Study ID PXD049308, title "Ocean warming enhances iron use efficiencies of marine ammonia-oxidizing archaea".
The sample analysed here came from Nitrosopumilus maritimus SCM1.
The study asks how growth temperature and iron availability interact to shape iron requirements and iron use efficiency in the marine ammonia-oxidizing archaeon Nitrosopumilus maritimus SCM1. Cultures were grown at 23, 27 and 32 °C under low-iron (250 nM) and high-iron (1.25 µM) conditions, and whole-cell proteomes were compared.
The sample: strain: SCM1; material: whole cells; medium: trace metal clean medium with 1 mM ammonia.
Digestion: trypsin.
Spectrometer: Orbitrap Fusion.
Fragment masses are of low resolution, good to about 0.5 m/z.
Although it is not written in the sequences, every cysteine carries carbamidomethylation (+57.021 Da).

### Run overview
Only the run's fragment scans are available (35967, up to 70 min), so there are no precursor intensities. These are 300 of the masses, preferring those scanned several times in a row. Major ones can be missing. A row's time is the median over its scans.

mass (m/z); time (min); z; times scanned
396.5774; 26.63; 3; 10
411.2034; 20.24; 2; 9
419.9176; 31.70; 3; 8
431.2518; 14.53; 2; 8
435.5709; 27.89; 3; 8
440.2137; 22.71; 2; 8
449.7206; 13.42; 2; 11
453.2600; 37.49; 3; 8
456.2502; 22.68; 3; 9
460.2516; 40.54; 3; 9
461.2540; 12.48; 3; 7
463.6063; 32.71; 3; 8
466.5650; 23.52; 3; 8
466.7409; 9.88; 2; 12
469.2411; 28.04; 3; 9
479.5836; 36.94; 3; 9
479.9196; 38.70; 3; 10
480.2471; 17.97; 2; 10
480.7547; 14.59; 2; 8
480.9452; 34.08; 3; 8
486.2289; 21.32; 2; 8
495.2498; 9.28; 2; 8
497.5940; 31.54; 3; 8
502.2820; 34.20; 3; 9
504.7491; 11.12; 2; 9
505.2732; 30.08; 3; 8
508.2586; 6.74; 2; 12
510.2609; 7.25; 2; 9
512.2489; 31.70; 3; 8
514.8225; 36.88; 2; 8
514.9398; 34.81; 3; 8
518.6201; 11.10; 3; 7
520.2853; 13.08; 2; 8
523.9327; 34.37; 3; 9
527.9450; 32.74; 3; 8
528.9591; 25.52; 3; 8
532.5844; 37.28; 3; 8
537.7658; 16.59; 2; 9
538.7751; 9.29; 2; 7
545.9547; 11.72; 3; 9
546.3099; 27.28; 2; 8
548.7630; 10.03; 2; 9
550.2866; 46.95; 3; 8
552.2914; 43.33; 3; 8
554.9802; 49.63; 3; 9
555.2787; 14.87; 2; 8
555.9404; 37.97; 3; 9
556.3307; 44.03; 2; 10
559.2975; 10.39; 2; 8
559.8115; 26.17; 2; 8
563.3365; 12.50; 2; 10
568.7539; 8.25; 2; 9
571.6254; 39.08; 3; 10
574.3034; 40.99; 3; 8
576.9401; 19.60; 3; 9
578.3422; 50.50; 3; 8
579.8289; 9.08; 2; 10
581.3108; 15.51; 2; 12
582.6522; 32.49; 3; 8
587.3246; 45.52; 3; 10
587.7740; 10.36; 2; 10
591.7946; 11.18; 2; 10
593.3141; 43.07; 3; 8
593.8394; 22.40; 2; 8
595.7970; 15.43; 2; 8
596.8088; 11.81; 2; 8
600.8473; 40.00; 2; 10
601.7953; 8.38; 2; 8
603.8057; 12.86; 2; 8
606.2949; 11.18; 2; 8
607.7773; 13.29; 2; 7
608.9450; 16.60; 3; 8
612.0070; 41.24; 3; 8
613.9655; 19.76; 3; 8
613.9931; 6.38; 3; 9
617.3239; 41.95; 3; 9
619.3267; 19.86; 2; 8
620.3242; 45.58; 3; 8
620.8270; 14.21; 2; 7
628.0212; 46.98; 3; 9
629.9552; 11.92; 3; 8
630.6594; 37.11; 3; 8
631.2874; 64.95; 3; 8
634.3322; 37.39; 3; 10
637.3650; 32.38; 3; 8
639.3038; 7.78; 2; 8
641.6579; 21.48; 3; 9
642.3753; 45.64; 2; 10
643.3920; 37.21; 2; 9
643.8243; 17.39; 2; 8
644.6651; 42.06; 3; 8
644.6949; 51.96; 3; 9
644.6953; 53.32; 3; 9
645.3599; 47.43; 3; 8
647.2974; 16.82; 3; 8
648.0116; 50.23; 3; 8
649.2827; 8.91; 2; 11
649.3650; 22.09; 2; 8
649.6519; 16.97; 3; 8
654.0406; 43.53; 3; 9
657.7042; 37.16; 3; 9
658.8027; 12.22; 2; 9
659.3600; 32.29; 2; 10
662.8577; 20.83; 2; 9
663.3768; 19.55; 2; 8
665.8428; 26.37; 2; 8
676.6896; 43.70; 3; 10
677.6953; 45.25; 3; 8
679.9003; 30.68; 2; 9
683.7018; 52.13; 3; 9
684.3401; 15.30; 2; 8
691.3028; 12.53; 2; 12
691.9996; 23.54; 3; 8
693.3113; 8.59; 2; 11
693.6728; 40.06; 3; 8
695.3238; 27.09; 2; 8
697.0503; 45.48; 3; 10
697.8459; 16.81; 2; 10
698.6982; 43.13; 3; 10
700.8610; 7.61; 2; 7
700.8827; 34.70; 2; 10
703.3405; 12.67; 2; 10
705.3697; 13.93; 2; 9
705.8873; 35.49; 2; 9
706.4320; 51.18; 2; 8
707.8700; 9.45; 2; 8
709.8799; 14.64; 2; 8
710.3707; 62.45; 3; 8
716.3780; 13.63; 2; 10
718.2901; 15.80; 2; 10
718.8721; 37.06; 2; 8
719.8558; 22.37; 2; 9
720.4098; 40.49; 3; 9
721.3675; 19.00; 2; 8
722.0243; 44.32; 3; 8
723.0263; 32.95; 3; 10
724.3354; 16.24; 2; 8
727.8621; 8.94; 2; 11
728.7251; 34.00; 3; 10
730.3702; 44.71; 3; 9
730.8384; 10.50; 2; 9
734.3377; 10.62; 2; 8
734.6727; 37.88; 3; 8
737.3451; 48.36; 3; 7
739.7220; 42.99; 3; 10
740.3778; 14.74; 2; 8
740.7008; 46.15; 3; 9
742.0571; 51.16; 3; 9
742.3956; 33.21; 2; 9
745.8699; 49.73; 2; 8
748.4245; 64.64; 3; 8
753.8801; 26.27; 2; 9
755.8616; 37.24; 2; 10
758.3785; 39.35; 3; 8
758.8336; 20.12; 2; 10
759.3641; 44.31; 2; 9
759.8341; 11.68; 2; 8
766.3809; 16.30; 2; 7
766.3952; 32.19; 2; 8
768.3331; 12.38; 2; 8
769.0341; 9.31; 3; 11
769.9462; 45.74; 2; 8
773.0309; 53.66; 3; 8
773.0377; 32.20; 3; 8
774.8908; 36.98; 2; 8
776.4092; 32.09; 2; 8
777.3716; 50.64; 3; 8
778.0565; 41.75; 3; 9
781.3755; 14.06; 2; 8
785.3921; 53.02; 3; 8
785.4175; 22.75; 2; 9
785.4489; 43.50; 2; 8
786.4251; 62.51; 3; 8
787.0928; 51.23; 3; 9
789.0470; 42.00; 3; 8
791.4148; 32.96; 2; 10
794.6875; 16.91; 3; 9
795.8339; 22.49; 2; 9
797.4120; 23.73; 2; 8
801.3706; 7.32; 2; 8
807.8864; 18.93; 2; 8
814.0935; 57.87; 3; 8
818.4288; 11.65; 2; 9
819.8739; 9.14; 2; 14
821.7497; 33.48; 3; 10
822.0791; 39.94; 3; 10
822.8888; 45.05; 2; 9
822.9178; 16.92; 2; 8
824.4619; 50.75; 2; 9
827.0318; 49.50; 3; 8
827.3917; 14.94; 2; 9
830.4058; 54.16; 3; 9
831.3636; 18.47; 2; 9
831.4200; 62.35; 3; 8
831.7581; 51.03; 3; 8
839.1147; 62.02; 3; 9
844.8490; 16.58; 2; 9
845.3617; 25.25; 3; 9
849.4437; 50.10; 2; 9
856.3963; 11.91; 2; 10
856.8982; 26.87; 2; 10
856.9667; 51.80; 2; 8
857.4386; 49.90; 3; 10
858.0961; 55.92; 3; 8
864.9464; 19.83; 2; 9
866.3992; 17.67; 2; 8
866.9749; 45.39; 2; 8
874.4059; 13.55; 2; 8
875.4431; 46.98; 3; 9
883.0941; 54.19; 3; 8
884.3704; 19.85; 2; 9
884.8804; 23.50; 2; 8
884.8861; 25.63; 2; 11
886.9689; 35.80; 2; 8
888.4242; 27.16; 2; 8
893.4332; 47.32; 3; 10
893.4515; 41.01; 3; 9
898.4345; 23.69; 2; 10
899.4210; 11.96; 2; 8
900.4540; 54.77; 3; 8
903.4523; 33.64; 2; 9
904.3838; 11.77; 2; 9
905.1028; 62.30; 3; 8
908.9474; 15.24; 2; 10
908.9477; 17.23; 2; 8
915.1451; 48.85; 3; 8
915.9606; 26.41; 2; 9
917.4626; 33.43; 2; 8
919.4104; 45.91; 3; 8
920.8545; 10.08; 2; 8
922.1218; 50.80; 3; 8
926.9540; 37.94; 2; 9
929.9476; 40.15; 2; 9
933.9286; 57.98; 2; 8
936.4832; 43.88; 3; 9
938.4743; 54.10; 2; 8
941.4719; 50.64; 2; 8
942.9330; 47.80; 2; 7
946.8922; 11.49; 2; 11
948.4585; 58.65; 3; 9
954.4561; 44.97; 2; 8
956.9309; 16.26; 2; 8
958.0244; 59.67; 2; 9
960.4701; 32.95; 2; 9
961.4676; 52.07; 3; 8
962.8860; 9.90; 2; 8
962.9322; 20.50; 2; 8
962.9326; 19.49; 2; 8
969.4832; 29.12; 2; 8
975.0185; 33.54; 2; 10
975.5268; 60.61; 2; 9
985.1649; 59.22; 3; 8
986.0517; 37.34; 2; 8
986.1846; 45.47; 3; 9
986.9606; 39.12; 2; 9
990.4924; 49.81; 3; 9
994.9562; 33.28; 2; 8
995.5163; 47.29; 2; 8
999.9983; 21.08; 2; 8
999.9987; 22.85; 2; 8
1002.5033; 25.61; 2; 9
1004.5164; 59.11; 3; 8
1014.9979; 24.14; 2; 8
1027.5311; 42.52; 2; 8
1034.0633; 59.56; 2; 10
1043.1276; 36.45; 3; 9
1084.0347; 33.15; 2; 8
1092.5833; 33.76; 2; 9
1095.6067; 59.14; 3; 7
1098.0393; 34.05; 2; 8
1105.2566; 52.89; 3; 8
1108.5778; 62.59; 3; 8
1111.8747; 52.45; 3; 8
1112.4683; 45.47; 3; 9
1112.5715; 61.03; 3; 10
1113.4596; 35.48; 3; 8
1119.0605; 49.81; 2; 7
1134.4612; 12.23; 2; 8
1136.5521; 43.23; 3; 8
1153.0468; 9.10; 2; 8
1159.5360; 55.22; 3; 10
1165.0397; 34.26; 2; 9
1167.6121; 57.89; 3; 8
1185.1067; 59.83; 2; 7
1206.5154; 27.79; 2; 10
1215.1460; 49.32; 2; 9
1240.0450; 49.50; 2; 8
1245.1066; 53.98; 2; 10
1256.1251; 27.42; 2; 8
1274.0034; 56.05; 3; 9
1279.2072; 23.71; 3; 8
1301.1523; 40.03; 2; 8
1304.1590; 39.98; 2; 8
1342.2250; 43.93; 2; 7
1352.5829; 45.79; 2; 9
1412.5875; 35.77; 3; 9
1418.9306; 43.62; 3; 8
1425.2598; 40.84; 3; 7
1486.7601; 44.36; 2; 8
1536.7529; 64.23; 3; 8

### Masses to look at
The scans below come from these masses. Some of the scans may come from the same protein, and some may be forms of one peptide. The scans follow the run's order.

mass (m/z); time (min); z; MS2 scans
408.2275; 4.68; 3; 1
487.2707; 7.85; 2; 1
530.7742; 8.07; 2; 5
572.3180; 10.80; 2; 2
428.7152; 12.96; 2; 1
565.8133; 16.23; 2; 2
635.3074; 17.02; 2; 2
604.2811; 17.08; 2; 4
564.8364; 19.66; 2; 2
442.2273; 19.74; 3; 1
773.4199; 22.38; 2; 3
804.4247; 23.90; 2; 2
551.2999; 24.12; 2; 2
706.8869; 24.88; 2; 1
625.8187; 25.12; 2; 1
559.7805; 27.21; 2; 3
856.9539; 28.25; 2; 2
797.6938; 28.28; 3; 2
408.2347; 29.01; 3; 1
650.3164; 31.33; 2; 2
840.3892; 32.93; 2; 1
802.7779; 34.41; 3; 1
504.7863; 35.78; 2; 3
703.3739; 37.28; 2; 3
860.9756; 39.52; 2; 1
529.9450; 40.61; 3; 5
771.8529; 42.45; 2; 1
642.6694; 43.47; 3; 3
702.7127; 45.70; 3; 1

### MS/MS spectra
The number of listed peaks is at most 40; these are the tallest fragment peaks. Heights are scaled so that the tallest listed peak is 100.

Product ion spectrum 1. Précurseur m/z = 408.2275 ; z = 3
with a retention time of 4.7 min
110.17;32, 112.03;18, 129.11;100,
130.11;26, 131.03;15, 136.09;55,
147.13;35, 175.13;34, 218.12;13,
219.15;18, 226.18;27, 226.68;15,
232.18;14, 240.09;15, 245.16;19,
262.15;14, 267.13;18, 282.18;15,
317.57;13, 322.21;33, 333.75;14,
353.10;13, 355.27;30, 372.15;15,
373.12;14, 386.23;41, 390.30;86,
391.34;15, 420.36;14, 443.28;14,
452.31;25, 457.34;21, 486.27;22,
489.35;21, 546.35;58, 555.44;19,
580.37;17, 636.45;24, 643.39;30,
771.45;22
Peak assignments: 390.30 -> y4, 546.35 -> y6, 386.23 -> y9^2+, 175.13 -> y1, 322.21 -> y7^2+, 110.17 -> imm(H), 643.39 -> y7, 452.31 -> b4, 771.45 -> y9, 489.35 -> y5, 245.16 -> y2-NH3 or y5^2+, 580.37 -> b6, 391.34 -> y4 isotope, 226.68 -> b4^2+ or b7^3+, 262.15 -> y2
Proposed peptides:
1. KVSHGAPGVGASR (confidence 99%)
From: Small ribosomal subunit protein uS19 (rps19, A9A5J1)

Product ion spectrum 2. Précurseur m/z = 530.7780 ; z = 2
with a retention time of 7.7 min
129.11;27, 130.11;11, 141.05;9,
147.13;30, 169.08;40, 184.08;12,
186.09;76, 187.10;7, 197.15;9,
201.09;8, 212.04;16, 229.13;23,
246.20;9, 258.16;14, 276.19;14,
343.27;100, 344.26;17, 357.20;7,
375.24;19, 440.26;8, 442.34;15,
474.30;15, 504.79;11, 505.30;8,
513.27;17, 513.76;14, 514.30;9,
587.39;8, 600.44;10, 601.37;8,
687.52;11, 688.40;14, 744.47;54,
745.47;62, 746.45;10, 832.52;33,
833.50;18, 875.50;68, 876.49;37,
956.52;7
Peak assignments: 343.27 -> y3, 186.09 -> b2, 875.50 -> y9, 744.47 -> y8, 169.08 -> b2-NH3, 876.49 -> y9 isotope, 147.13 -> y1, 129.11 -> y1-H2O, 229.13 -> y2-NH3, 513.27 -> y5, 442.34 -> y4, 687.52 -> y7, 600.44 -> y6, 246.20 -> y2, 357.20 -> b4-NH3
Proposed peptides:
1. GQMGSSAVPVK (confidence 99%)
From: Adenylosuccinate lyase (Nmar_1455, A9A3T9)

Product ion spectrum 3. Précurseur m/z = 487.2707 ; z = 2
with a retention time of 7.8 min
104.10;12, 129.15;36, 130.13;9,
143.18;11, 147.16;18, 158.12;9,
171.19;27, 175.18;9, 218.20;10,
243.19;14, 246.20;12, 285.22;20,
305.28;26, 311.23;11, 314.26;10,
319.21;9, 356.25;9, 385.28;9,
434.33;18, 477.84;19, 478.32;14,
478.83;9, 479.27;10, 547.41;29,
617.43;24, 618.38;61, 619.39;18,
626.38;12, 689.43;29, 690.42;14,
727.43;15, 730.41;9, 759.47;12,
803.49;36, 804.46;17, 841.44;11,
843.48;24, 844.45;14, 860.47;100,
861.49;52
Peak assignments: 860.47 -> y9, 618.38 -> y6, 861.49 -> y9 isotope, 129.15 -> y1-H2O, 803.49 -> y8, 689.43 -> y7, 547.41 -> y5, 171.19 -> b2, 305.28 -> y3, 843.48 -> y9-NH3, 285.22 -> b3, 619.39 -> y6 isotope, 147.16 -> y1, 434.33 -> y4, 804.46 -> y8 isotope, 690.42 -> y7 isotope, 478.32 -> p-H2O^2+, 844.45 -> y9-NH3 isotope, 143.18 -> a2, 218.20 -> y2, 356.25 -> b4
Proposed peptides:
1. IGNAALESAK (confidence 99%)
From: Oxidoreductase domain protein (Nmar_0136, A9A1R5)

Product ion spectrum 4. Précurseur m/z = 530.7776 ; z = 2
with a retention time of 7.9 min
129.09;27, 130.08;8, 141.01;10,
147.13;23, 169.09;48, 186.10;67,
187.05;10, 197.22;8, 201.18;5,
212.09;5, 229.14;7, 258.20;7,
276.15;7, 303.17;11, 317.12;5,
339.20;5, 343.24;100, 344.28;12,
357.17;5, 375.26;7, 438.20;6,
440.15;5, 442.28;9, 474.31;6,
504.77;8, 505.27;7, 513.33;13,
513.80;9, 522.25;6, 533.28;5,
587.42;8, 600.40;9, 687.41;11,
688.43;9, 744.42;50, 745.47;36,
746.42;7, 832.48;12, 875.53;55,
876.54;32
Same precursor as scan 2 and at about the same time. The peaks in common include scan 2's y1, y3, y4, y5, y6, y7, y8 and y9.
Peak assignments: 343.24 -> y3, 186.10 -> b2, 875.53 -> y9, 744.42 -> y8, 169.09 -> b2-NH3, 876.54 -> y9 isotope, 129.09 -> y1-H2O, 147.13 -> y1, 513.33 -> y5, 687.41 -> y7, 442.28 -> y4, 600.40 -> y6, 229.14 -> y2-NH3, 438.20 -> y9^2+, 317.12 -> b3, 357.17 -> b4-NH3
Proposed peptides:
1. GQMGSSAVPVK (confidence 99%)
From: Adenylosuccinate lyase (Nmar_1455, A9A3T9)

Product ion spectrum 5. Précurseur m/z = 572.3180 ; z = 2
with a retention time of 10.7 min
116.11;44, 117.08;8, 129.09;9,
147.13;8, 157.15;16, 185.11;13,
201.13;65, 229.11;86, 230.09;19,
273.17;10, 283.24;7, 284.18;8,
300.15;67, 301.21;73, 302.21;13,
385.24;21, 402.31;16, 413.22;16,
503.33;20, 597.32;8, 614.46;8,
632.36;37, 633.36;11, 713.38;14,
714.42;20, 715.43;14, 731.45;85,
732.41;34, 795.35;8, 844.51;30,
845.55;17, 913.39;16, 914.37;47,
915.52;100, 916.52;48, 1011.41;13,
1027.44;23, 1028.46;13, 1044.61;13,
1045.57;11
Peak assignments: 915.52 -> y9, 229.11 -> b2, 731.45 -> y7, 301.21 -> y3, 300.15 -> b3, 201.13 -> a2, 916.52 -> y9 isotope, 632.36 -> y6, 732.41 -> y7 isotope, 844.51 -> y8, 385.24 -> a4 or y4-NH3, 714.42 -> y7-NH3 or a7, 503.33 -> y5, 845.55 -> y8 isotope, 402.31 -> y4, 413.22 -> b4, 713.38 -> y7-H2O, 1044.61 -> y10, 1045.57 -> y10 isotope, 633.36 -> y6 isotope, 129.09 -> y1-H2O, 147.13 -> y1, 284.18 -> y3-NH3, 283.24 -> y3-H2O
Proposed peptides:
1. VEAIVETTPGK (confidence 99%)
From: Shikimate kinase (aroK, A9A232)

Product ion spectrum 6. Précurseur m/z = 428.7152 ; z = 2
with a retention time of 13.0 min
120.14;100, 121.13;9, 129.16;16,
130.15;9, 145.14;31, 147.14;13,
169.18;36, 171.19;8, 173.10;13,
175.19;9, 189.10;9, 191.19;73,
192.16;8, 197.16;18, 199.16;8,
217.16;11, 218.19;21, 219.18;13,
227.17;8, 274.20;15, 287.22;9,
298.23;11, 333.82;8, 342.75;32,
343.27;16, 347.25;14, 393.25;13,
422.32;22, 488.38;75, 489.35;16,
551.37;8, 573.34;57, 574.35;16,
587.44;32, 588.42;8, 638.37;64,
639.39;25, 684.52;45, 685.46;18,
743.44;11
Peak assignments: 120.14 -> imm(F), 191.19 -> a2, 638.37 -> y6, 422.32 -> y4, 218.19 -> y2, 129.16 -> y1-H2O, 347.25 -> y3-H2O, 219.18 -> b2, 147.14 -> y1, 393.25 -> y7^2+, 551.37 -> y5
Proposed peptides:
1. AFSEGFAK (confidence 99%)
From: UPF0284 protein Nmar_0322 (Nmar_0322, A9A434)

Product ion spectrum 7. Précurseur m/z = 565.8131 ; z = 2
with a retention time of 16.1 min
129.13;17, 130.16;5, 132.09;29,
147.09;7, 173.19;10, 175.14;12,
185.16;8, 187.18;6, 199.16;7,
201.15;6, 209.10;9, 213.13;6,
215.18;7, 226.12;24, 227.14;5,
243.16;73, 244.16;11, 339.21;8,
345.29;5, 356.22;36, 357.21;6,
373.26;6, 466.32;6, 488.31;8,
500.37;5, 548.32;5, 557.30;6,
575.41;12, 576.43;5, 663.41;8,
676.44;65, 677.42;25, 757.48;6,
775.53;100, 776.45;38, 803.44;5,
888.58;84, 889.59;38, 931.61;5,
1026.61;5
Peak assignments: 775.53 -> y7, 888.58 -> y8, 243.16 -> b2, 676.44 -> y6, 889.59 -> y8 isotope, 776.45 -> y7 isotope, 356.22 -> b3, 677.42 -> y6 isotope, 226.12 -> b2-NH3, 575.41 -> y5, 175.14 -> y1, 488.31 -> y4, 339.21 -> b3-NH3, 215.18 -> a2, 357.21 -> b3 isotope, 757.48 -> y7-H2O, 576.43 -> y5 isotope
Proposed peptides:
1. NQIVTSALER (confidence 99%)
From: UPF0284 protein Nmar_0322 (Nmar_0322, A9A434)

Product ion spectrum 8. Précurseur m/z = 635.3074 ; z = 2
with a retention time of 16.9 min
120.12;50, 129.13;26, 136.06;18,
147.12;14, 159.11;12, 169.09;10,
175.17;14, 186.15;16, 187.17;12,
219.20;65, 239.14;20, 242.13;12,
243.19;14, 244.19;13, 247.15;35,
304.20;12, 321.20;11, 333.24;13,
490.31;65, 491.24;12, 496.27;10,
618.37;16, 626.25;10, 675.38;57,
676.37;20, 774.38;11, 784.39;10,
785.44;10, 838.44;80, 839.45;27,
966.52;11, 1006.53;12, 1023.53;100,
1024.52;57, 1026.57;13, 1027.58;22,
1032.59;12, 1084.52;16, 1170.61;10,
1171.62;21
Peak assignments: 1023.53 -> y9, 838.44 -> y7, 219.20 -> a2, 490.31 -> y4, 675.38 -> y6, 1024.52 -> y9 isotope, 120.12 -> imm(F), 247.15 -> b2, 839.45 -> y7 isotope, 676.37 -> y6 isotope, 136.06 -> imm(Y), 618.37 -> y5, 175.17 -> y1, 491.24 -> y4 isotope, 304.20 -> b3, 1006.53 -> y9-NH3, 966.52 -> y8, 626.25 -> p-H2O^2+, 1170.61 -> y10
Proposed peptides:
1. VFGQYGQPSMR (confidence 99%)
From: Alcohol dehydrogenase zinc-binding domain protein (Nmar_1079, A9A4J7)

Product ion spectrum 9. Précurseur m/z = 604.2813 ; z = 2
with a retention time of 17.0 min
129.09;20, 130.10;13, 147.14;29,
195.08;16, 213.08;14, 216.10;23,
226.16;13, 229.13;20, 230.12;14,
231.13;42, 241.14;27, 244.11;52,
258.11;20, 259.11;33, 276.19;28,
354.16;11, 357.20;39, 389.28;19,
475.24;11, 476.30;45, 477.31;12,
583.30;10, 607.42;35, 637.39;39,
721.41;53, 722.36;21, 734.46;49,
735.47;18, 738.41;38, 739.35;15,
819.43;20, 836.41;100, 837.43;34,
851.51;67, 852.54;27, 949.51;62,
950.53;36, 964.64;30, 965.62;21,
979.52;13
Peak assignments: 836.41 -> y7, 949.51 -> y8, 721.41 -> y6, 476.30 -> y4, 231.13 -> a2, 950.53 -> y8 isotope, 607.42 -> y5, 837.43 -> y7 isotope, 259.11 -> b2, 147.14 -> y1, 276.19 -> y2, 241.14 -> b2-H2O, 722.36 -> y6 isotope, 129.09 -> y1-H2O, 819.43 -> b7 or y7-NH3, 258.11 -> y2-H2O, 389.28 -> y3, 477.31 -> y4 isotope, 475.24 -> y8^2+, 354.16 -> b3-H2O, 583.30 -> b5-H2O
Proposed peptides:
1. EELDNMSLEK (confidence 99%)
From: Small ribosomal subunit protein uS19 (rps19, A9A5J1)

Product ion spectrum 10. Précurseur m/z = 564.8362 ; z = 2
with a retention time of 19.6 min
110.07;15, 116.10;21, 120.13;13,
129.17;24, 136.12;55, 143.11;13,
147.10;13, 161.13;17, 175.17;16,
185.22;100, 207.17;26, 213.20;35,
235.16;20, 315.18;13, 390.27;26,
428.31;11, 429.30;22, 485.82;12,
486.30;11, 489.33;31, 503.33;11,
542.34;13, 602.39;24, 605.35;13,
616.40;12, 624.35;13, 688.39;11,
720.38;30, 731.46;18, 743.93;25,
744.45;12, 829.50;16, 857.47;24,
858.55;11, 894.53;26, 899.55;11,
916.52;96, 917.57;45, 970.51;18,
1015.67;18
Peak assignments: 185.22 -> a2, 916.52 -> y8, 917.57 -> y8 isotope, 213.20 -> b2, 489.33 -> y4, 390.27 -> y3, 129.17 -> y1-H2O, 602.39 -> y5, 1015.67 -> y9, 829.50 -> y7, 147.10 -> y1, 899.55 -> y8-NH3
Proposed peptides:
1. IVSNLLVNEK (confidence 99%)
From: Adenylosuccinate lyase (Nmar_1455, A9A3T9)

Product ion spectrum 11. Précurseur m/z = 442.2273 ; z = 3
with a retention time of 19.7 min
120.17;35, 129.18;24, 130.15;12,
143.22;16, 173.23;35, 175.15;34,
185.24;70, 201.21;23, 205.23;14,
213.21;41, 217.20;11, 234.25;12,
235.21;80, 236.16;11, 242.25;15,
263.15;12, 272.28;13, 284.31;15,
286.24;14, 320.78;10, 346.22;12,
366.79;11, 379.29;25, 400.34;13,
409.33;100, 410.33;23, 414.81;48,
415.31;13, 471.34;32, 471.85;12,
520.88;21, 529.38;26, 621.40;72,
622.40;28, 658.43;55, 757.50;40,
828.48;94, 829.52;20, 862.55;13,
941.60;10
Peak assignments: 409.33 -> y3, 235.21 -> a2, 621.40 -> y5, 120.17 -> imm(F), 175.15 -> y1, 622.40 -> y5 isotope, 410.33 -> y3 isotope, 205.23 -> y3^2+, 862.55 -> y7, 346.22 -> b3-H2O, 263.15 -> b2
Proposed peptides:
1. DFTVLQPDPHR (confidence 99%)
From: Excalibur domain protein (Nmar_1467, A9A3V1)

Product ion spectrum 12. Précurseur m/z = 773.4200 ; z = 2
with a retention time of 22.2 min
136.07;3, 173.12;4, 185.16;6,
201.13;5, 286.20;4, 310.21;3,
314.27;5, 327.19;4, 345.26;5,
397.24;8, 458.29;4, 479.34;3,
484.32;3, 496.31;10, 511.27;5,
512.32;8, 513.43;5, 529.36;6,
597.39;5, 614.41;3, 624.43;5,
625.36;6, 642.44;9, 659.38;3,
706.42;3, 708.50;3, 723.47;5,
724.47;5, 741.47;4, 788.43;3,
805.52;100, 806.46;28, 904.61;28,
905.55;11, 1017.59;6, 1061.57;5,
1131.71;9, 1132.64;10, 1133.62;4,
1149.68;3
Peak assignments: 805.52 -> y7, 904.61 -> y8, 806.46 -> y7 isotope, 905.55 -> y8 isotope, 1131.71 -> y10, 642.44 -> b6, 512.32 -> b5-NH3, 397.24 -> b4-H2O, 1017.59 -> y9, 529.36 -> b5, 185.16 -> b2, 625.36 -> b6-NH3, 624.43 -> b6-H2O, 724.47 -> b7-NH3, 723.47 -> b7-H2O, 511.27 -> b5-H2O, 741.47 -> b7, 286.20 -> b3, 310.21 -> y2, 708.50 -> y6, 136.07 -> imm(Y), 788.43 -> y7-NH3, 614.41 -> a6
Proposed peptides:
1. LATENLVPGNQVYK (confidence 99%)
From: Fibrillarin-like rRNA/tRNA 2'-O-methyltransferase (flpA, A9A3M6)

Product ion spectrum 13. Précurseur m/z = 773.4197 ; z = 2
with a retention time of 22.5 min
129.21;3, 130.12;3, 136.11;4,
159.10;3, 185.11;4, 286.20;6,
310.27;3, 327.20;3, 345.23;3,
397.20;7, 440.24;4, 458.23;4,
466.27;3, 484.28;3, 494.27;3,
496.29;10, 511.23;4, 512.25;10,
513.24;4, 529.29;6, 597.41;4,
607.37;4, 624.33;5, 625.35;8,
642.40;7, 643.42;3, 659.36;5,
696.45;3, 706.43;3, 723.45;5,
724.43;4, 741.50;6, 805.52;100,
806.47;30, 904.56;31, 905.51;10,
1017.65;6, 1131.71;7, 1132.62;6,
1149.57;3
Same precursor as scan 12 and at about the same time. The peaks in common include that scan's b5, b6, b7, y2, y7, y8, y9 and y10.
Peak assignments: 805.52 -> y7, 904.56 -> y8, 806.47 -> y7 isotope, 905.51 -> y8 isotope, 512.25 -> b5-NH3, 625.35 -> b6-NH3, 1131.71 -> y10, 642.40 -> b6, 397.20 -> b4-H2O, 741.50 -> b7, 529.29 -> b5, 1132.62 -> y10 isotope, 1017.65 -> y9, 286.20 -> b3, 624.33 -> b6-H2O, 723.45 -> b7-H2O, 185.11 -> b2, 136.11 -> imm(Y), 513.24 -> b5-NH3 isotope, 511.23 -> b5-H2O, 643.42 -> b6 isotope, 310.27 -> y2, 129.21 -> y1-H2O
Proposed peptides:
1. LATENLVPGNQVYK (confidence 99%)
From: Fibrillarin-like rRNA/tRNA 2'-O-methyltransferase (flpA, A9A3M6)

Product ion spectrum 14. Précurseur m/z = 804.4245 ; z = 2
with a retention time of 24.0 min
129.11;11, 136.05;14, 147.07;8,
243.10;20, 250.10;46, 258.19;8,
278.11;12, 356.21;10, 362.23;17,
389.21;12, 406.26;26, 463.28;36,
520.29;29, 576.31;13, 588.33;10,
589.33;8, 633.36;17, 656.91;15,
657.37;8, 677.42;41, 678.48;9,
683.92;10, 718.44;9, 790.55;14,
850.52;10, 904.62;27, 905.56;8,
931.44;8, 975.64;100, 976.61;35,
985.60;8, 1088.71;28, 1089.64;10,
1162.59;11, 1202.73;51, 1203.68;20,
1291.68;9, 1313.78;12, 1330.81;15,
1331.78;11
Peak assignments: 975.64 -> y9, 1202.73 -> y11, 250.10 -> a2, 677.42 -> y6, 463.28 -> y4, 976.61 -> y9 isotope, 520.29 -> b4, 1088.71 -> y10, 904.62 -> y8, 406.26 -> b3, 1203.68 -> y11 isotope, 362.23 -> y3, 633.36 -> b5, 656.91 -> y12-H2O^2+, 1330.81 -> y12, 790.55 -> y7, 136.05 -> imm(Y), 576.31 -> y5, 1313.78 -> y12-NH3, 389.21 -> b3-NH3, 278.11 -> b2, 129.11 -> y1-H2O, 1331.78 -> y12 isotope, 1089.64 -> y10 isotope, 678.48 -> y6 isotope, 931.44 -> b8, 147.07 -> y1, 905.56 -> y8 isotope, 258.19 -> y2-NH3
Proposed peptides:
1. NYQNIANITITSQK (confidence 99%)
From: Oxidoreductase domain protein (Nmar_0136, A9A1R5)

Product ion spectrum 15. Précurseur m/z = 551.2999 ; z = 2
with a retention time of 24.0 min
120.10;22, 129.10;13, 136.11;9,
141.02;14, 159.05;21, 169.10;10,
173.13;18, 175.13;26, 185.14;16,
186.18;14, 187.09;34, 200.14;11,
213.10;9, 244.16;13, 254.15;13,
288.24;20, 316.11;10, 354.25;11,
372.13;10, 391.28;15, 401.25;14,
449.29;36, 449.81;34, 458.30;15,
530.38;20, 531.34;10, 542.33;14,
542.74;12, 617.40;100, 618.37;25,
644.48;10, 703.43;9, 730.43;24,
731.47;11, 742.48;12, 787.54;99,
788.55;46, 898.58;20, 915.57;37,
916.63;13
Peak assignments: 617.40 -> y5, 787.54 -> y7, 788.55 -> y7 isotope, 915.57 -> y8, 449.29 -> y8-H2O^2+, 187.09 -> b2, 175.13 -> y1, 618.37 -> y5 isotope, 730.43 -> y6, 159.05 -> a2, 288.24 -> y2, 530.38 -> y4, 458.30 -> y8^2+, 542.33 -> p-H2O^2+, 401.25 -> y3, 916.63 -> y8 isotope, 354.25 -> b4-H2O, 731.47 -> y6 isotope, 372.13 -> b4, 169.10 -> b2-H2O
Proposed peptides:
1. GEQGISELIR (confidence 99%)
From: F420-dependent oxidoreductase, putative (Nmar_0667, A9A3D4)

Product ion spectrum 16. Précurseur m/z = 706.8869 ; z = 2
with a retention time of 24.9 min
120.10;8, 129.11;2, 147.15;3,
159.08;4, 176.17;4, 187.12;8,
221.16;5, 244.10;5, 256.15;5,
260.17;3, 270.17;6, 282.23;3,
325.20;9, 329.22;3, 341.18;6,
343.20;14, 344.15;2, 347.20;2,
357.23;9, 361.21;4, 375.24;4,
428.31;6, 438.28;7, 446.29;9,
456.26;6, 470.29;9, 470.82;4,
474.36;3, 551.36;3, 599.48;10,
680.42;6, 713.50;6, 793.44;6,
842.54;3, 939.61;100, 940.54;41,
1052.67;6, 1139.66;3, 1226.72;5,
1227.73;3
Peak assignments: 939.61 -> y8, 940.54 -> y8 isotope, 343.20 -> b4-H2O, 599.48 -> y5, 357.23 -> y6^2+, 470.29 -> y8^2+, 446.29 -> a5, 187.12 -> b2, 713.50 -> y6, 456.26 -> b5-H2O, 1052.67 -> y9, 1226.72 -> y11, 256.15 -> b3-H2O, 361.21 -> b4, 159.08 -> a2, 842.54 -> y7, 474.36 -> b5, 1227.73 -> y11 isotope, 1139.66 -> y10, 147.15 -> y1, 260.17 -> y2, 129.11 -> y1-H2O
Proposed peptides:
1. VSSSIPENPIELK (confidence 99%)
From: UPF0284 protein Nmar_0322 (Nmar_0322, A9A434)

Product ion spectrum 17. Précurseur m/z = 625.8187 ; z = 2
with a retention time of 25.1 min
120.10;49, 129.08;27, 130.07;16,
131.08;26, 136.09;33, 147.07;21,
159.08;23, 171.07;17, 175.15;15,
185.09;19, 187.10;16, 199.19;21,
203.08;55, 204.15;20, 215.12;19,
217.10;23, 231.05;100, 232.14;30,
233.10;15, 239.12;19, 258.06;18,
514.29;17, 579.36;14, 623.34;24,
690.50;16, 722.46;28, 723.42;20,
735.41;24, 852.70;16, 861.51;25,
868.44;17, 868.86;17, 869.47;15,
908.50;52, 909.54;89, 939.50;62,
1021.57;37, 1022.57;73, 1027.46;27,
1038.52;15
Peak assignments: 231.05 -> b2, 939.50 -> b9-H2O, 203.08 -> a2, 120.10 -> imm(F), 129.08 -> y1-H2O, 147.07 -> y1
Proposed peptides:
1. TEIGEVAEQFK (confidence 60%)
From: Adenylosuccinate lyase (Nmar_1455, A9A3T9), if the peptide is right

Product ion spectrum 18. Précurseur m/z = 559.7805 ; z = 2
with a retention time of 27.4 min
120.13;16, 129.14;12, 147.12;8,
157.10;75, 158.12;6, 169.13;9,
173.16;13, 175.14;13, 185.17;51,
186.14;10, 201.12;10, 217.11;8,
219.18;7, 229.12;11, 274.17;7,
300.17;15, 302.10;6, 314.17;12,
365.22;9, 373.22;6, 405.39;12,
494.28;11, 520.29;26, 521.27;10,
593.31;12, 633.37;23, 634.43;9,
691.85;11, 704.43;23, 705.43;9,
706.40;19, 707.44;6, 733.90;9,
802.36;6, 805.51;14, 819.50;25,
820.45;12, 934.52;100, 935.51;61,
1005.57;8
Peak assignments: 934.52 -> y8, 157.10 -> a2 or y1-H2O, 935.51 -> y8 isotope, 185.17 -> b2, 520.29 -> y4, 819.50 -> y7, 704.43 -> y6, 633.37 -> y5, 300.17 -> b3, 175.14 -> y1, 820.45 -> y7 isotope, 405.39 -> y3, 521.27 -> y4 isotope, 634.43 -> y5 isotope, 705.43 -> y6 isotope, 274.17 -> y2, 802.36 -> y7-NH3
Proposed peptides:
1. ALDDAIDMVR (confidence 99%)
From: Alcohol dehydrogenase zinc-binding domain protein (Nmar_1079, A9A4J7)

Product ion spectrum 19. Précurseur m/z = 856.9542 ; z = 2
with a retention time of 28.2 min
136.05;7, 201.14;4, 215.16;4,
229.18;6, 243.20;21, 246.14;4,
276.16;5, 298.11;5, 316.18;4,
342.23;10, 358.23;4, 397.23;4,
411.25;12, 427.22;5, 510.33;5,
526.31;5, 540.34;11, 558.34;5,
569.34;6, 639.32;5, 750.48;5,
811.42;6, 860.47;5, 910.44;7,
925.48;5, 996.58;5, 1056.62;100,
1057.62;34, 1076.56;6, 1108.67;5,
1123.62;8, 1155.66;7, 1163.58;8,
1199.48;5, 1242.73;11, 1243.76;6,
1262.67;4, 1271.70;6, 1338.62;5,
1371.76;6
Peak assignments: 1056.62 -> y9, 1057.62 -> y9 isotope, 243.20 -> b2, 540.34 -> b5-H2O, 1242.73 -> y11, 342.23 -> b3, 1155.66 -> y10, 1371.76 -> y12, 569.34 -> y10-H2O^2+, 229.18 -> y2-NH3, 1243.76 -> y11 isotope, 860.47 -> y7, 558.34 -> b5, 1338.62 -> b12, 639.32 -> b6-H2O, 215.16 -> a2, 358.23 -> y3-NH3, 246.14 -> y2
Proposed peptides:
1. IEVESVPVENEIEVK (confidence 99%)
From: Excalibur domain protein (Nmar_1467, A9A3V1)

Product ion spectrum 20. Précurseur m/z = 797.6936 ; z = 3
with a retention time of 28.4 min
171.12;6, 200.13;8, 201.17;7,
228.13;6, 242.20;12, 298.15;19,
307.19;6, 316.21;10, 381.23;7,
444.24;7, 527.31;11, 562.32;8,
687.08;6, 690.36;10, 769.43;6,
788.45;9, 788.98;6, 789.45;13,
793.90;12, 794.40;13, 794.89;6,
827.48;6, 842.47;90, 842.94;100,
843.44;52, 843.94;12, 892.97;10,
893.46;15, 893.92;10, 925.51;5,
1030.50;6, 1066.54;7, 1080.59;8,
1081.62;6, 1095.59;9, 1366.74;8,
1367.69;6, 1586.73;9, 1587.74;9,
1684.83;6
Peak assignments: 842.47 -> y14^2+, 298.15 -> b3-H2O, 793.90 -> y13^2+, 527.31 -> y4, 892.97 -> y15^2+, 316.21 -> b3, 690.36 -> y5, 1586.73 -> y13, 1587.74 -> y13 isotope, 788.45 -> b7-NH3, 444.24 -> b4, 827.48 -> y6, 307.19 -> y2, 1684.83 -> b15-NH3
Proposed peptides:
1. DSIQYTPPADAEYLHYGYCK (confidence 90%)
From: UPF0284 protein Nmar_0322 (Nmar_0322, A9A434)

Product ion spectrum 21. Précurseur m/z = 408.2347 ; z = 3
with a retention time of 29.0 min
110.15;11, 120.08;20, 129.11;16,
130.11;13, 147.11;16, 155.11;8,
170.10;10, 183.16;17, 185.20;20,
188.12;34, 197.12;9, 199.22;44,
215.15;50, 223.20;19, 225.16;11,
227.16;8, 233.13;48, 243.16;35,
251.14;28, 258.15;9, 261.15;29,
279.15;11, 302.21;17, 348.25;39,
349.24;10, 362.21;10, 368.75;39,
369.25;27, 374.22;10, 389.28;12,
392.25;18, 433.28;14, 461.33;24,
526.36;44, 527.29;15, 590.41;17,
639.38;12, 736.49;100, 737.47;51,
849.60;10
Peak assignments: 736.49 -> y6, 737.47 -> y6 isotope, 233.13 -> a2, 526.36 -> y4, 368.75 -> y6^2+, 243.16 -> b2-H2O, 261.15 -> b2, 147.11 -> y1, 129.11 -> y1-H2O, 527.29 -> y4 isotope, 389.28 -> y3, 639.38 -> y5, 110.15 -> imm(H), 849.60 -> y7, 374.22 -> b3, 258.15 -> y2-H2O
Proposed peptides:
1. MEIIPIHIEK (confidence 99%)
From: F420-dependent oxidoreductase, putative (Nmar_0667, A9A3D4)

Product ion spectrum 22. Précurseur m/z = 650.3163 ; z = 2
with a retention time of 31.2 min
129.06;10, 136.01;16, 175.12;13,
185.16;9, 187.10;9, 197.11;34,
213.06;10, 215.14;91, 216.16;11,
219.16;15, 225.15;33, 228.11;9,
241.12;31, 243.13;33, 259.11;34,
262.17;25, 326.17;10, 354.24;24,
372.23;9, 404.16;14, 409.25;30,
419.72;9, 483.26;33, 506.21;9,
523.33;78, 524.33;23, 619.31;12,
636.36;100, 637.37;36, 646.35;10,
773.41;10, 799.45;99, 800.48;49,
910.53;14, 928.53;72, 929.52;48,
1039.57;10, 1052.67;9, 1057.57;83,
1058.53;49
Peak assignments: 636.36 -> y5, 799.45 -> y6, 215.14 -> a2, 1057.57 -> y8, 523.33 -> y4, 928.53 -> y7, 800.48 -> y6 isotope, 1058.53 -> y8 isotope, 929.52 -> y7 isotope, 637.37 -> y5 isotope, 243.13 -> b2, 483.26 -> b4-H2O, 225.15 -> b2-H2O, 409.25 -> y3, 262.17 -> y2, 354.24 -> b3-H2O, 524.33 -> y4 isotope, 136.01 -> imm(Y), 910.53 -> y7-H2O, 175.12 -> y1, 619.31 -> y5-NH3, 646.35 -> b5-H2O, 1039.57 -> y8-H2O, 506.21 -> y4-NH3, 372.23 -> b3
Proposed peptides:
1. ELEEYLNFSR (confidence 99%)
From: Uncharacterized protein (Nmar_1044, A9A3K8)

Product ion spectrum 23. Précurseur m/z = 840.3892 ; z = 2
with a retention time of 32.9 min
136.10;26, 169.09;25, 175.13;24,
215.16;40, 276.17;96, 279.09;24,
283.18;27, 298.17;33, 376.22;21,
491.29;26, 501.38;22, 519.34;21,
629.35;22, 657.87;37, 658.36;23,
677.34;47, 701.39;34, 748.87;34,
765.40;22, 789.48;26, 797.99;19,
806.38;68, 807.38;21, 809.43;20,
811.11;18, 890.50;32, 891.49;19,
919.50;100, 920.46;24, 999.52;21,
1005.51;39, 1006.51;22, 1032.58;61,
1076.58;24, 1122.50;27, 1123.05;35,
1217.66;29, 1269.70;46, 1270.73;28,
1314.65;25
Peak assignments: 919.50 -> y7, 806.38 -> y6, 1032.58 -> y8, 677.34 -> y5, 657.87 -> y11^2+, 701.39 -> y12^2+, 1217.66 -> y10, 491.29 -> y4, 1314.65 -> y11, 175.13 -> y1, 920.46 -> y7 isotope, 279.09 -> b2, 376.22 -> y3, 807.38 -> y6 isotope
Proposed peptides:
1. YDSPGQILEWDNSR (confidence 99%)
From: Propanoyl-CoA C-acyltransferase (Nmar_0841, A9A5M6)

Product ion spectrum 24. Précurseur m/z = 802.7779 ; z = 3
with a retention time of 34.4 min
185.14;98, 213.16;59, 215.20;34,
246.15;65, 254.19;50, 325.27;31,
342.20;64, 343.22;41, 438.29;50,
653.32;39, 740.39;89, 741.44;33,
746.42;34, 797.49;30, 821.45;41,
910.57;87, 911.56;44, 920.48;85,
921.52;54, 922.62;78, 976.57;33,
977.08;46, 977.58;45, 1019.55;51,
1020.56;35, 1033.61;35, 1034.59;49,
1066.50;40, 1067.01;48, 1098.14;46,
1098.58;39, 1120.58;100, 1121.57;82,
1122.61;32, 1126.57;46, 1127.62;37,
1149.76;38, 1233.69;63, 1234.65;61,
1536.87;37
Peak assignments: 185.14 -> a2, 740.39 -> y6, 910.57 -> y8, 342.20 -> b3, 213.16 -> b2, 438.29 -> y3, 1067.01 -> b20^2+, 1126.57 -> y10, 911.56 -> y8 isotope, 653.32 -> y5, 1536.87 -> y14, 1127.62 -> y10 isotope, 976.57 -> y18^2+, 741.44 -> y6 isotope
Proposed peptides:
1. LVELSTVKPSLLSEGISSQYQK (confidence 99%)
From: F420-dependent oxidoreductase, putative (Nmar_0667, A9A3D4)

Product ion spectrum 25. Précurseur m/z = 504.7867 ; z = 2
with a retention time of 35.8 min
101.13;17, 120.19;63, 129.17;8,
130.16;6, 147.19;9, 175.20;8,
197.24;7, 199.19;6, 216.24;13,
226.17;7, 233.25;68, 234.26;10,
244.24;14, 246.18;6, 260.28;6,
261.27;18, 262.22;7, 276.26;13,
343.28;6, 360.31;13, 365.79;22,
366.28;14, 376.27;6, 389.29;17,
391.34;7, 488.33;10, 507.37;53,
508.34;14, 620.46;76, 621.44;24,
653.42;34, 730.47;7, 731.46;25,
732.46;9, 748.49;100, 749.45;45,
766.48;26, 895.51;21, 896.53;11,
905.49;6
Peak assignments: 748.49 -> y6, 620.46 -> y5, 233.25 -> a2, 120.19 -> imm(F), 507.37 -> y4, 749.45 -> y6 isotope, 731.46 -> y6-NH3, 621.44 -> y5 isotope, 895.51 -> y7, 261.27 -> b2, 389.29 -> b3, 244.24 -> b2-NH3, 508.34 -> y4 isotope, 360.31 -> y3, 896.53 -> y7 isotope, 732.46 -> y6-NH3 isotope, 175.20 -> y1, 730.47 -> y6-H2O, 343.28 -> y3-NH3, 246.18 -> y2
Proposed peptides:
1. LFQLFNAR (confidence 99%)
From: Small ribosomal subunit protein uS19 (rps19, A9A5J1)

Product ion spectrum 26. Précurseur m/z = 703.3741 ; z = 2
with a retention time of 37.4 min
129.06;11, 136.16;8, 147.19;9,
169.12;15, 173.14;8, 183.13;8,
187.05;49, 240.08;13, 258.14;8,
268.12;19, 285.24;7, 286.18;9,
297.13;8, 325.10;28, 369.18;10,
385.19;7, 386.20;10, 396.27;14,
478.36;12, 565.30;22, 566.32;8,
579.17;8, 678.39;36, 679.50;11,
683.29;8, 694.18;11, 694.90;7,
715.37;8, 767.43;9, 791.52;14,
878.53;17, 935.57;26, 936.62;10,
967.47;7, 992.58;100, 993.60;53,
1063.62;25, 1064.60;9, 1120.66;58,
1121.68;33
Peak assignments: 992.58 -> y10, 1120.66 -> y12, 993.60 -> y10 isotope, 187.05 -> b2, 678.39 -> y6, 1121.68 -> y12 isotope, 325.10 -> b4-H2O, 935.57 -> y9, 1063.62 -> y11, 565.30 -> y5, 268.12 -> b3-H2O, 878.53 -> y8, 169.12 -> b2-H2O, 396.27 -> b5-H2O or y7^2+, 791.52 -> y7, 478.36 -> y4, 679.50 -> y6 isotope, 129.06 -> y1-H2O, 936.62 -> y9 isotope, 386.20 -> a5, 1064.60 -> y11 isotope, 286.18 -> b3, 147.19 -> y1, 258.14 -> a3, 566.32 -> y5 isotope
Proposed peptides:
1. EGVGAGGSIISSMLK (confidence 99%)
From: UPF0284 protein Nmar_0322 (Nmar_0322, A9A434)

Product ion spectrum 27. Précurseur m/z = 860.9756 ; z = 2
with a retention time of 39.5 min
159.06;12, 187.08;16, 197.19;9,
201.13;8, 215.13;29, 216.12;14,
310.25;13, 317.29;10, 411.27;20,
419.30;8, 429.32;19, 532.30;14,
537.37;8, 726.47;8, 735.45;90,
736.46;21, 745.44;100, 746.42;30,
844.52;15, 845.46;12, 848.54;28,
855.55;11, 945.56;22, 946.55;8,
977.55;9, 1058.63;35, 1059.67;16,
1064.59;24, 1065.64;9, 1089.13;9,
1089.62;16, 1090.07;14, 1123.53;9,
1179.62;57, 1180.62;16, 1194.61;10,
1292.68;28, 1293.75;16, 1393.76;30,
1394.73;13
Peak assignments: 735.45 -> y7, 1179.62 -> y11, 1393.76 -> y13, 215.13 -> b2, 848.54 -> y8, 1292.68 -> y12, 1064.59 -> y10, 736.46 -> y7 isotope, 411.27 -> b4-H2O, 429.32 -> b4, 1293.75 -> y12 isotope, 187.08 -> a2, 1180.62 -> y11 isotope, 310.25 -> b3-H2O, 1394.73 -> y13 isotope, 855.55 -> b8-H2O, 317.29 -> y3, 977.55 -> y9, 197.19 -> b2-H2O, 537.37 -> y5, 726.47 -> b7-H2O
Proposed peptides:
1. ITITLDSEIPTGYGLK (confidence 99%)
From: Shikimate kinase (aroK, A9A232)

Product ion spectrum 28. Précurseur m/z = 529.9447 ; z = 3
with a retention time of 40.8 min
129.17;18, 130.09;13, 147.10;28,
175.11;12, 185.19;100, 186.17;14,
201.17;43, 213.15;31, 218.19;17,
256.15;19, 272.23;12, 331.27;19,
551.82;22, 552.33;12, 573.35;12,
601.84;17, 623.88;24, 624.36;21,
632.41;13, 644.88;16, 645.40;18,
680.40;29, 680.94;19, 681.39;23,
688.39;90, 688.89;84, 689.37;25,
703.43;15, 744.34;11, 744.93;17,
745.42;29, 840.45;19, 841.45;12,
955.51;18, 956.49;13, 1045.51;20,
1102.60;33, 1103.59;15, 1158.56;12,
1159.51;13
Peak assignments: 185.19 -> a2, 688.39 -> y12^2+, 201.17 -> y2-NH3, 1102.60 -> y9, 213.15 -> b2, 147.10 -> y1, 551.82 -> y9^2+, 331.27 -> y3, 840.45 -> y7, 129.17 -> y1-H2O, 955.51 -> y8, 744.93 -> y13^2+, 218.19 -> y2, 644.88 -> y11^2+, 703.43 -> y6, 1103.59 -> y9 isotope, 632.41 -> y5, 272.23 -> a3, 841.45 -> y7 isotope
Proposed peptides:
1. VLSSVFDHAWDLAK (confidence 99%)
From: Shikimate kinase (aroK, A9A232)

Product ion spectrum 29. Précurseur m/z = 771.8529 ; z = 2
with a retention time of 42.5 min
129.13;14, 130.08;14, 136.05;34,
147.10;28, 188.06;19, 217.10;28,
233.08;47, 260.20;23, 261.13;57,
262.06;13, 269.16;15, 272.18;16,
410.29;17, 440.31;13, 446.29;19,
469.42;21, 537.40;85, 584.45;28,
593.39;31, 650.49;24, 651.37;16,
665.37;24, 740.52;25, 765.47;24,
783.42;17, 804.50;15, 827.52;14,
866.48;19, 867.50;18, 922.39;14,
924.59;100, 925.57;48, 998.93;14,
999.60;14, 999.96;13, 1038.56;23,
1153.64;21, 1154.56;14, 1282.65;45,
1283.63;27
Peak assignments: 924.59 -> y7, 261.13 -> b2, 925.57 -> y7 isotope, 233.08 -> a2, 1282.65 -> y10, 593.39 -> y4, 147.10 -> y1, 740.52 -> y5, 1038.56 -> y8, 260.20 -> y2, 1153.64 -> y9, 446.29 -> y3, 130.08 -> y1-NH3, 827.52 -> y6, 922.39 -> a8, 1154.56 -> y9 isotope, 129.13 -> y1-H2O
Proposed peptides:
1. MEEDNPSFFWIK (confidence 99%)
From: Fibrillarin-like rRNA/tRNA 2'-O-methyltransferase (flpA, A9A3M6)

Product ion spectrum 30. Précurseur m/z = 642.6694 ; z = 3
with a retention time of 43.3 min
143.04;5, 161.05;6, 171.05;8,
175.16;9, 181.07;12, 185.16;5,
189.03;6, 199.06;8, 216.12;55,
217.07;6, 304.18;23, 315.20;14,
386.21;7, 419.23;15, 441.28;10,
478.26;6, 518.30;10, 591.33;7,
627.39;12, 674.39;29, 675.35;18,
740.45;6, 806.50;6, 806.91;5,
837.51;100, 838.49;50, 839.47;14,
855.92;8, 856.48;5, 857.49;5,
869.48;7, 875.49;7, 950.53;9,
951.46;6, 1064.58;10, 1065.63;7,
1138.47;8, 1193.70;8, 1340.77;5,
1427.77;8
Peak assignments: 837.51 -> y6, 216.12 -> b2, 838.49 -> y6 isotope, 304.18 -> y2, 419.23 -> y6^2+, 315.20 -> b3, 627.39 -> y4, 1064.58 -> y8, 441.28 -> y3, 175.16 -> y1, 950.53 -> y7, 855.92 -> y14^2+, 1193.70 -> y9, 199.06 -> b2-NH3, 1427.77 -> y11, 386.21 -> b4, 1065.63 -> y8 isotope, 806.50 -> y13^2+, 740.45 -> y5, 951.46 -> y7 isotope, 1340.77 -> y10
Proposed peptides:
1. SQVALSFENIPLWHER (confidence 99%)
From: Adenylosuccinate lyase (Nmar_1455, A9A3T9)

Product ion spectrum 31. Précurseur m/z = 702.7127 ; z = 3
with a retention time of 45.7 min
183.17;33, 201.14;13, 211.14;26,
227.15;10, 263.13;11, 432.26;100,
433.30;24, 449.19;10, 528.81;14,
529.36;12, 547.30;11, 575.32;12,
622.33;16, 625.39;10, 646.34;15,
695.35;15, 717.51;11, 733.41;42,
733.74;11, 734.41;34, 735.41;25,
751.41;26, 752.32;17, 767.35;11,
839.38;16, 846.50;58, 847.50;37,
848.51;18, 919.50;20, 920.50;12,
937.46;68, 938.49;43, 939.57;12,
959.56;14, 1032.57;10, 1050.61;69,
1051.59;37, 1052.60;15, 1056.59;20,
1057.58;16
Peak assignments: 432.26 -> y4, 1050.61 -> b9, 937.46 -> b8, 846.50 -> y8, 938.49 -> b8 isotope, 733.41 -> y7, 847.50 -> y8 isotope, 1051.59 -> b9 isotope, 433.30 -> y4 isotope, 919.50 -> b8-H2O, 1056.59 -> y10, 1057.58 -> y10 isotope, 622.33 -> b5, 646.34 -> y6, 959.56 -> y9, 528.81 -> y10^2+, 920.50 -> b8-H2O isotope, 717.51 -> b6-H2O, 547.30 -> y5, 1032.57 -> b9-H2O
Proposed peptides:
1. ELIHEISDIPILSVDPGMK (confidence 99%)
From: UPF0284 protein Nmar_0322 (Nmar_0322, A9A434)

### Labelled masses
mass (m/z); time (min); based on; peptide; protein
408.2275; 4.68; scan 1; KVSHGAPGVGASR; rps19
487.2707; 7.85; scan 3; IGNAALESAK; Oxidoreductase domain protein (A9A1R5)
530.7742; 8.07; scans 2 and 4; GQMGSSAVPVK; Adenylosuccinate lyase (A9A3T9)
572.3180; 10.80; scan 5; VEAIVETTPGK; aroK
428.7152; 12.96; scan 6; AFSEGFAK; UPF0284 protein Nmar_0322 (A9A434)
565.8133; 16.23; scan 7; NQIVTSALER; UPF0284 protein Nmar_0322 (A9A434)
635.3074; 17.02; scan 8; VFGQYGQPSMR; Alcohol dehydrogenase zinc-binding domain protein (A9A4J7)
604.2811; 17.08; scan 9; EELDNMSLEK; rps19
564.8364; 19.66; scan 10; IVSNLLVNEK; Adenylosuccinate lyase (A9A3T9)
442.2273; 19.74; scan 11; DFTVLQPDPHR; Excalibur domain protein (A9A3V1)
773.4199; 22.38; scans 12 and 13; LATENLVPGNQVYK; flpA
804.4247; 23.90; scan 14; NYQNIANITITSQK; Oxidoreductase domain protein (A9A1R5)
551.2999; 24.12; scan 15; GEQGISELIR; F420-dependent oxidoreductase, putative (A9A3D4)
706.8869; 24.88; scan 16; VSSSIPENPIELK; UPF0284 protein Nmar_0322 (A9A434)
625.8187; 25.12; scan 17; TEIGEVAEQFK (uncertain); Adenylosuccinate lyase (A9A3T9), if the peptide is right
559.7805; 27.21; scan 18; ALDDAIDMVR; Alcohol dehydrogenase zinc-binding domain protein (A9A4J7)
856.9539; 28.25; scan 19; IEVESVPVENEIEVK; Excalibur domain protein (A9A3V1)
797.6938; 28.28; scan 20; DSIQYTPPADAEYLHYGYCK; UPF0284 protein Nmar_0322 (A9A434)
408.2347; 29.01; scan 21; MEIIPIHIEK; F420-dependent oxidoreductase, putative (A9A3D4)
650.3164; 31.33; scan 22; ELEEYLNFSR; Uncharacterized protein (A9A3K8)
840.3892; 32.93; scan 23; YDSPGQILEWDNSR; Propanoyl-CoA C-acyltransferase (A9A5M6)
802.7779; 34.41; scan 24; LVELSTVKPSLLSEGISSQYQK; F420-dependent oxidoreductase, putative (A9A3D4)
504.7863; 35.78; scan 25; LFQLFNAR; rps19
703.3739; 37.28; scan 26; EGVGAGGSIISSMLK; UPF0284 protein Nmar_0322 (A9A434)
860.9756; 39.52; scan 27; ITITLDSEIPTGYGLK; aroK
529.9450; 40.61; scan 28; VLSSVFDHAWDLAK; aroK
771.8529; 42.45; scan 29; MEEDNPSFFWIK; flpA
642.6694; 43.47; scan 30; SQVALSFENIPLWHER; Adenylosuccinate lyase (A9A3T9)
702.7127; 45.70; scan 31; ELIHEISDIPILSVDPGMK; UPF0284 protein Nmar_0322 (A9A434)

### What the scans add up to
- Scans 1, 9 and 25: 3 peptides of Small ribosomal subunit protein uS19 (rps19, A9A5J1). These scans cover residues 13-30 and 111-123 of its 131 residues.
- Scans 2, 4, 10 and 30: 3 peptides of Adenylosuccinate lyase (Nmar_1455, A9A3T9). These scans cover residues 271-281, 299-314 and 343-352 of its 453 residues. Scan 17 may belong here too.
- Scans 3 and 14: 2 peptides of Oxidoreductase domain protein (Nmar_0136, A9A1R5). These scans cover residues 269-282 and 330-339 of its 348 residues.
- Scans 5, 27 and 28: 3 peptides of Shikimate kinase (aroK, A9A232). These scans cover residues 32-42, 76-91 and 187-200 of its 284 residues.
- Scans 6, 7, 16, 20, 26 and 31: 6 peptides of UPF0284 protein Nmar_0322 (Nmar_0322, A9A434). These scans cover residues 51-70, 184-206, 283-301 and 310-332 of its 353 residues.
- Scans 8 and 18: 2 peptides of Alcohol dehydrogenase zinc-binding domain protein (Nmar_1079, A9A4J7). These scans cover residues 44-54 and 244-253 of its 342 residues.
- Scans 11 and 19: 2 peptides of Excalibur domain protein (Nmar_1467, A9A3V1). These scans cover residues 40-54 and 237-247 of its 259 residues.
- Scans 12, 13 and 29: 2 peptides of Fibrillarin-like rRNA/tRNA 2'-O-methyltransferase (flpA, A9A3M6). These scans cover residues 1-12 and 19-32 of its 224 residues.
- Scans 15, 21 and 24: 3 peptides of F420-dependent oxidoreductase, putative (Nmar_0667, A9A3D4). These scans cover residues 1-10, 48-69 and 224-233 of its 241 residues.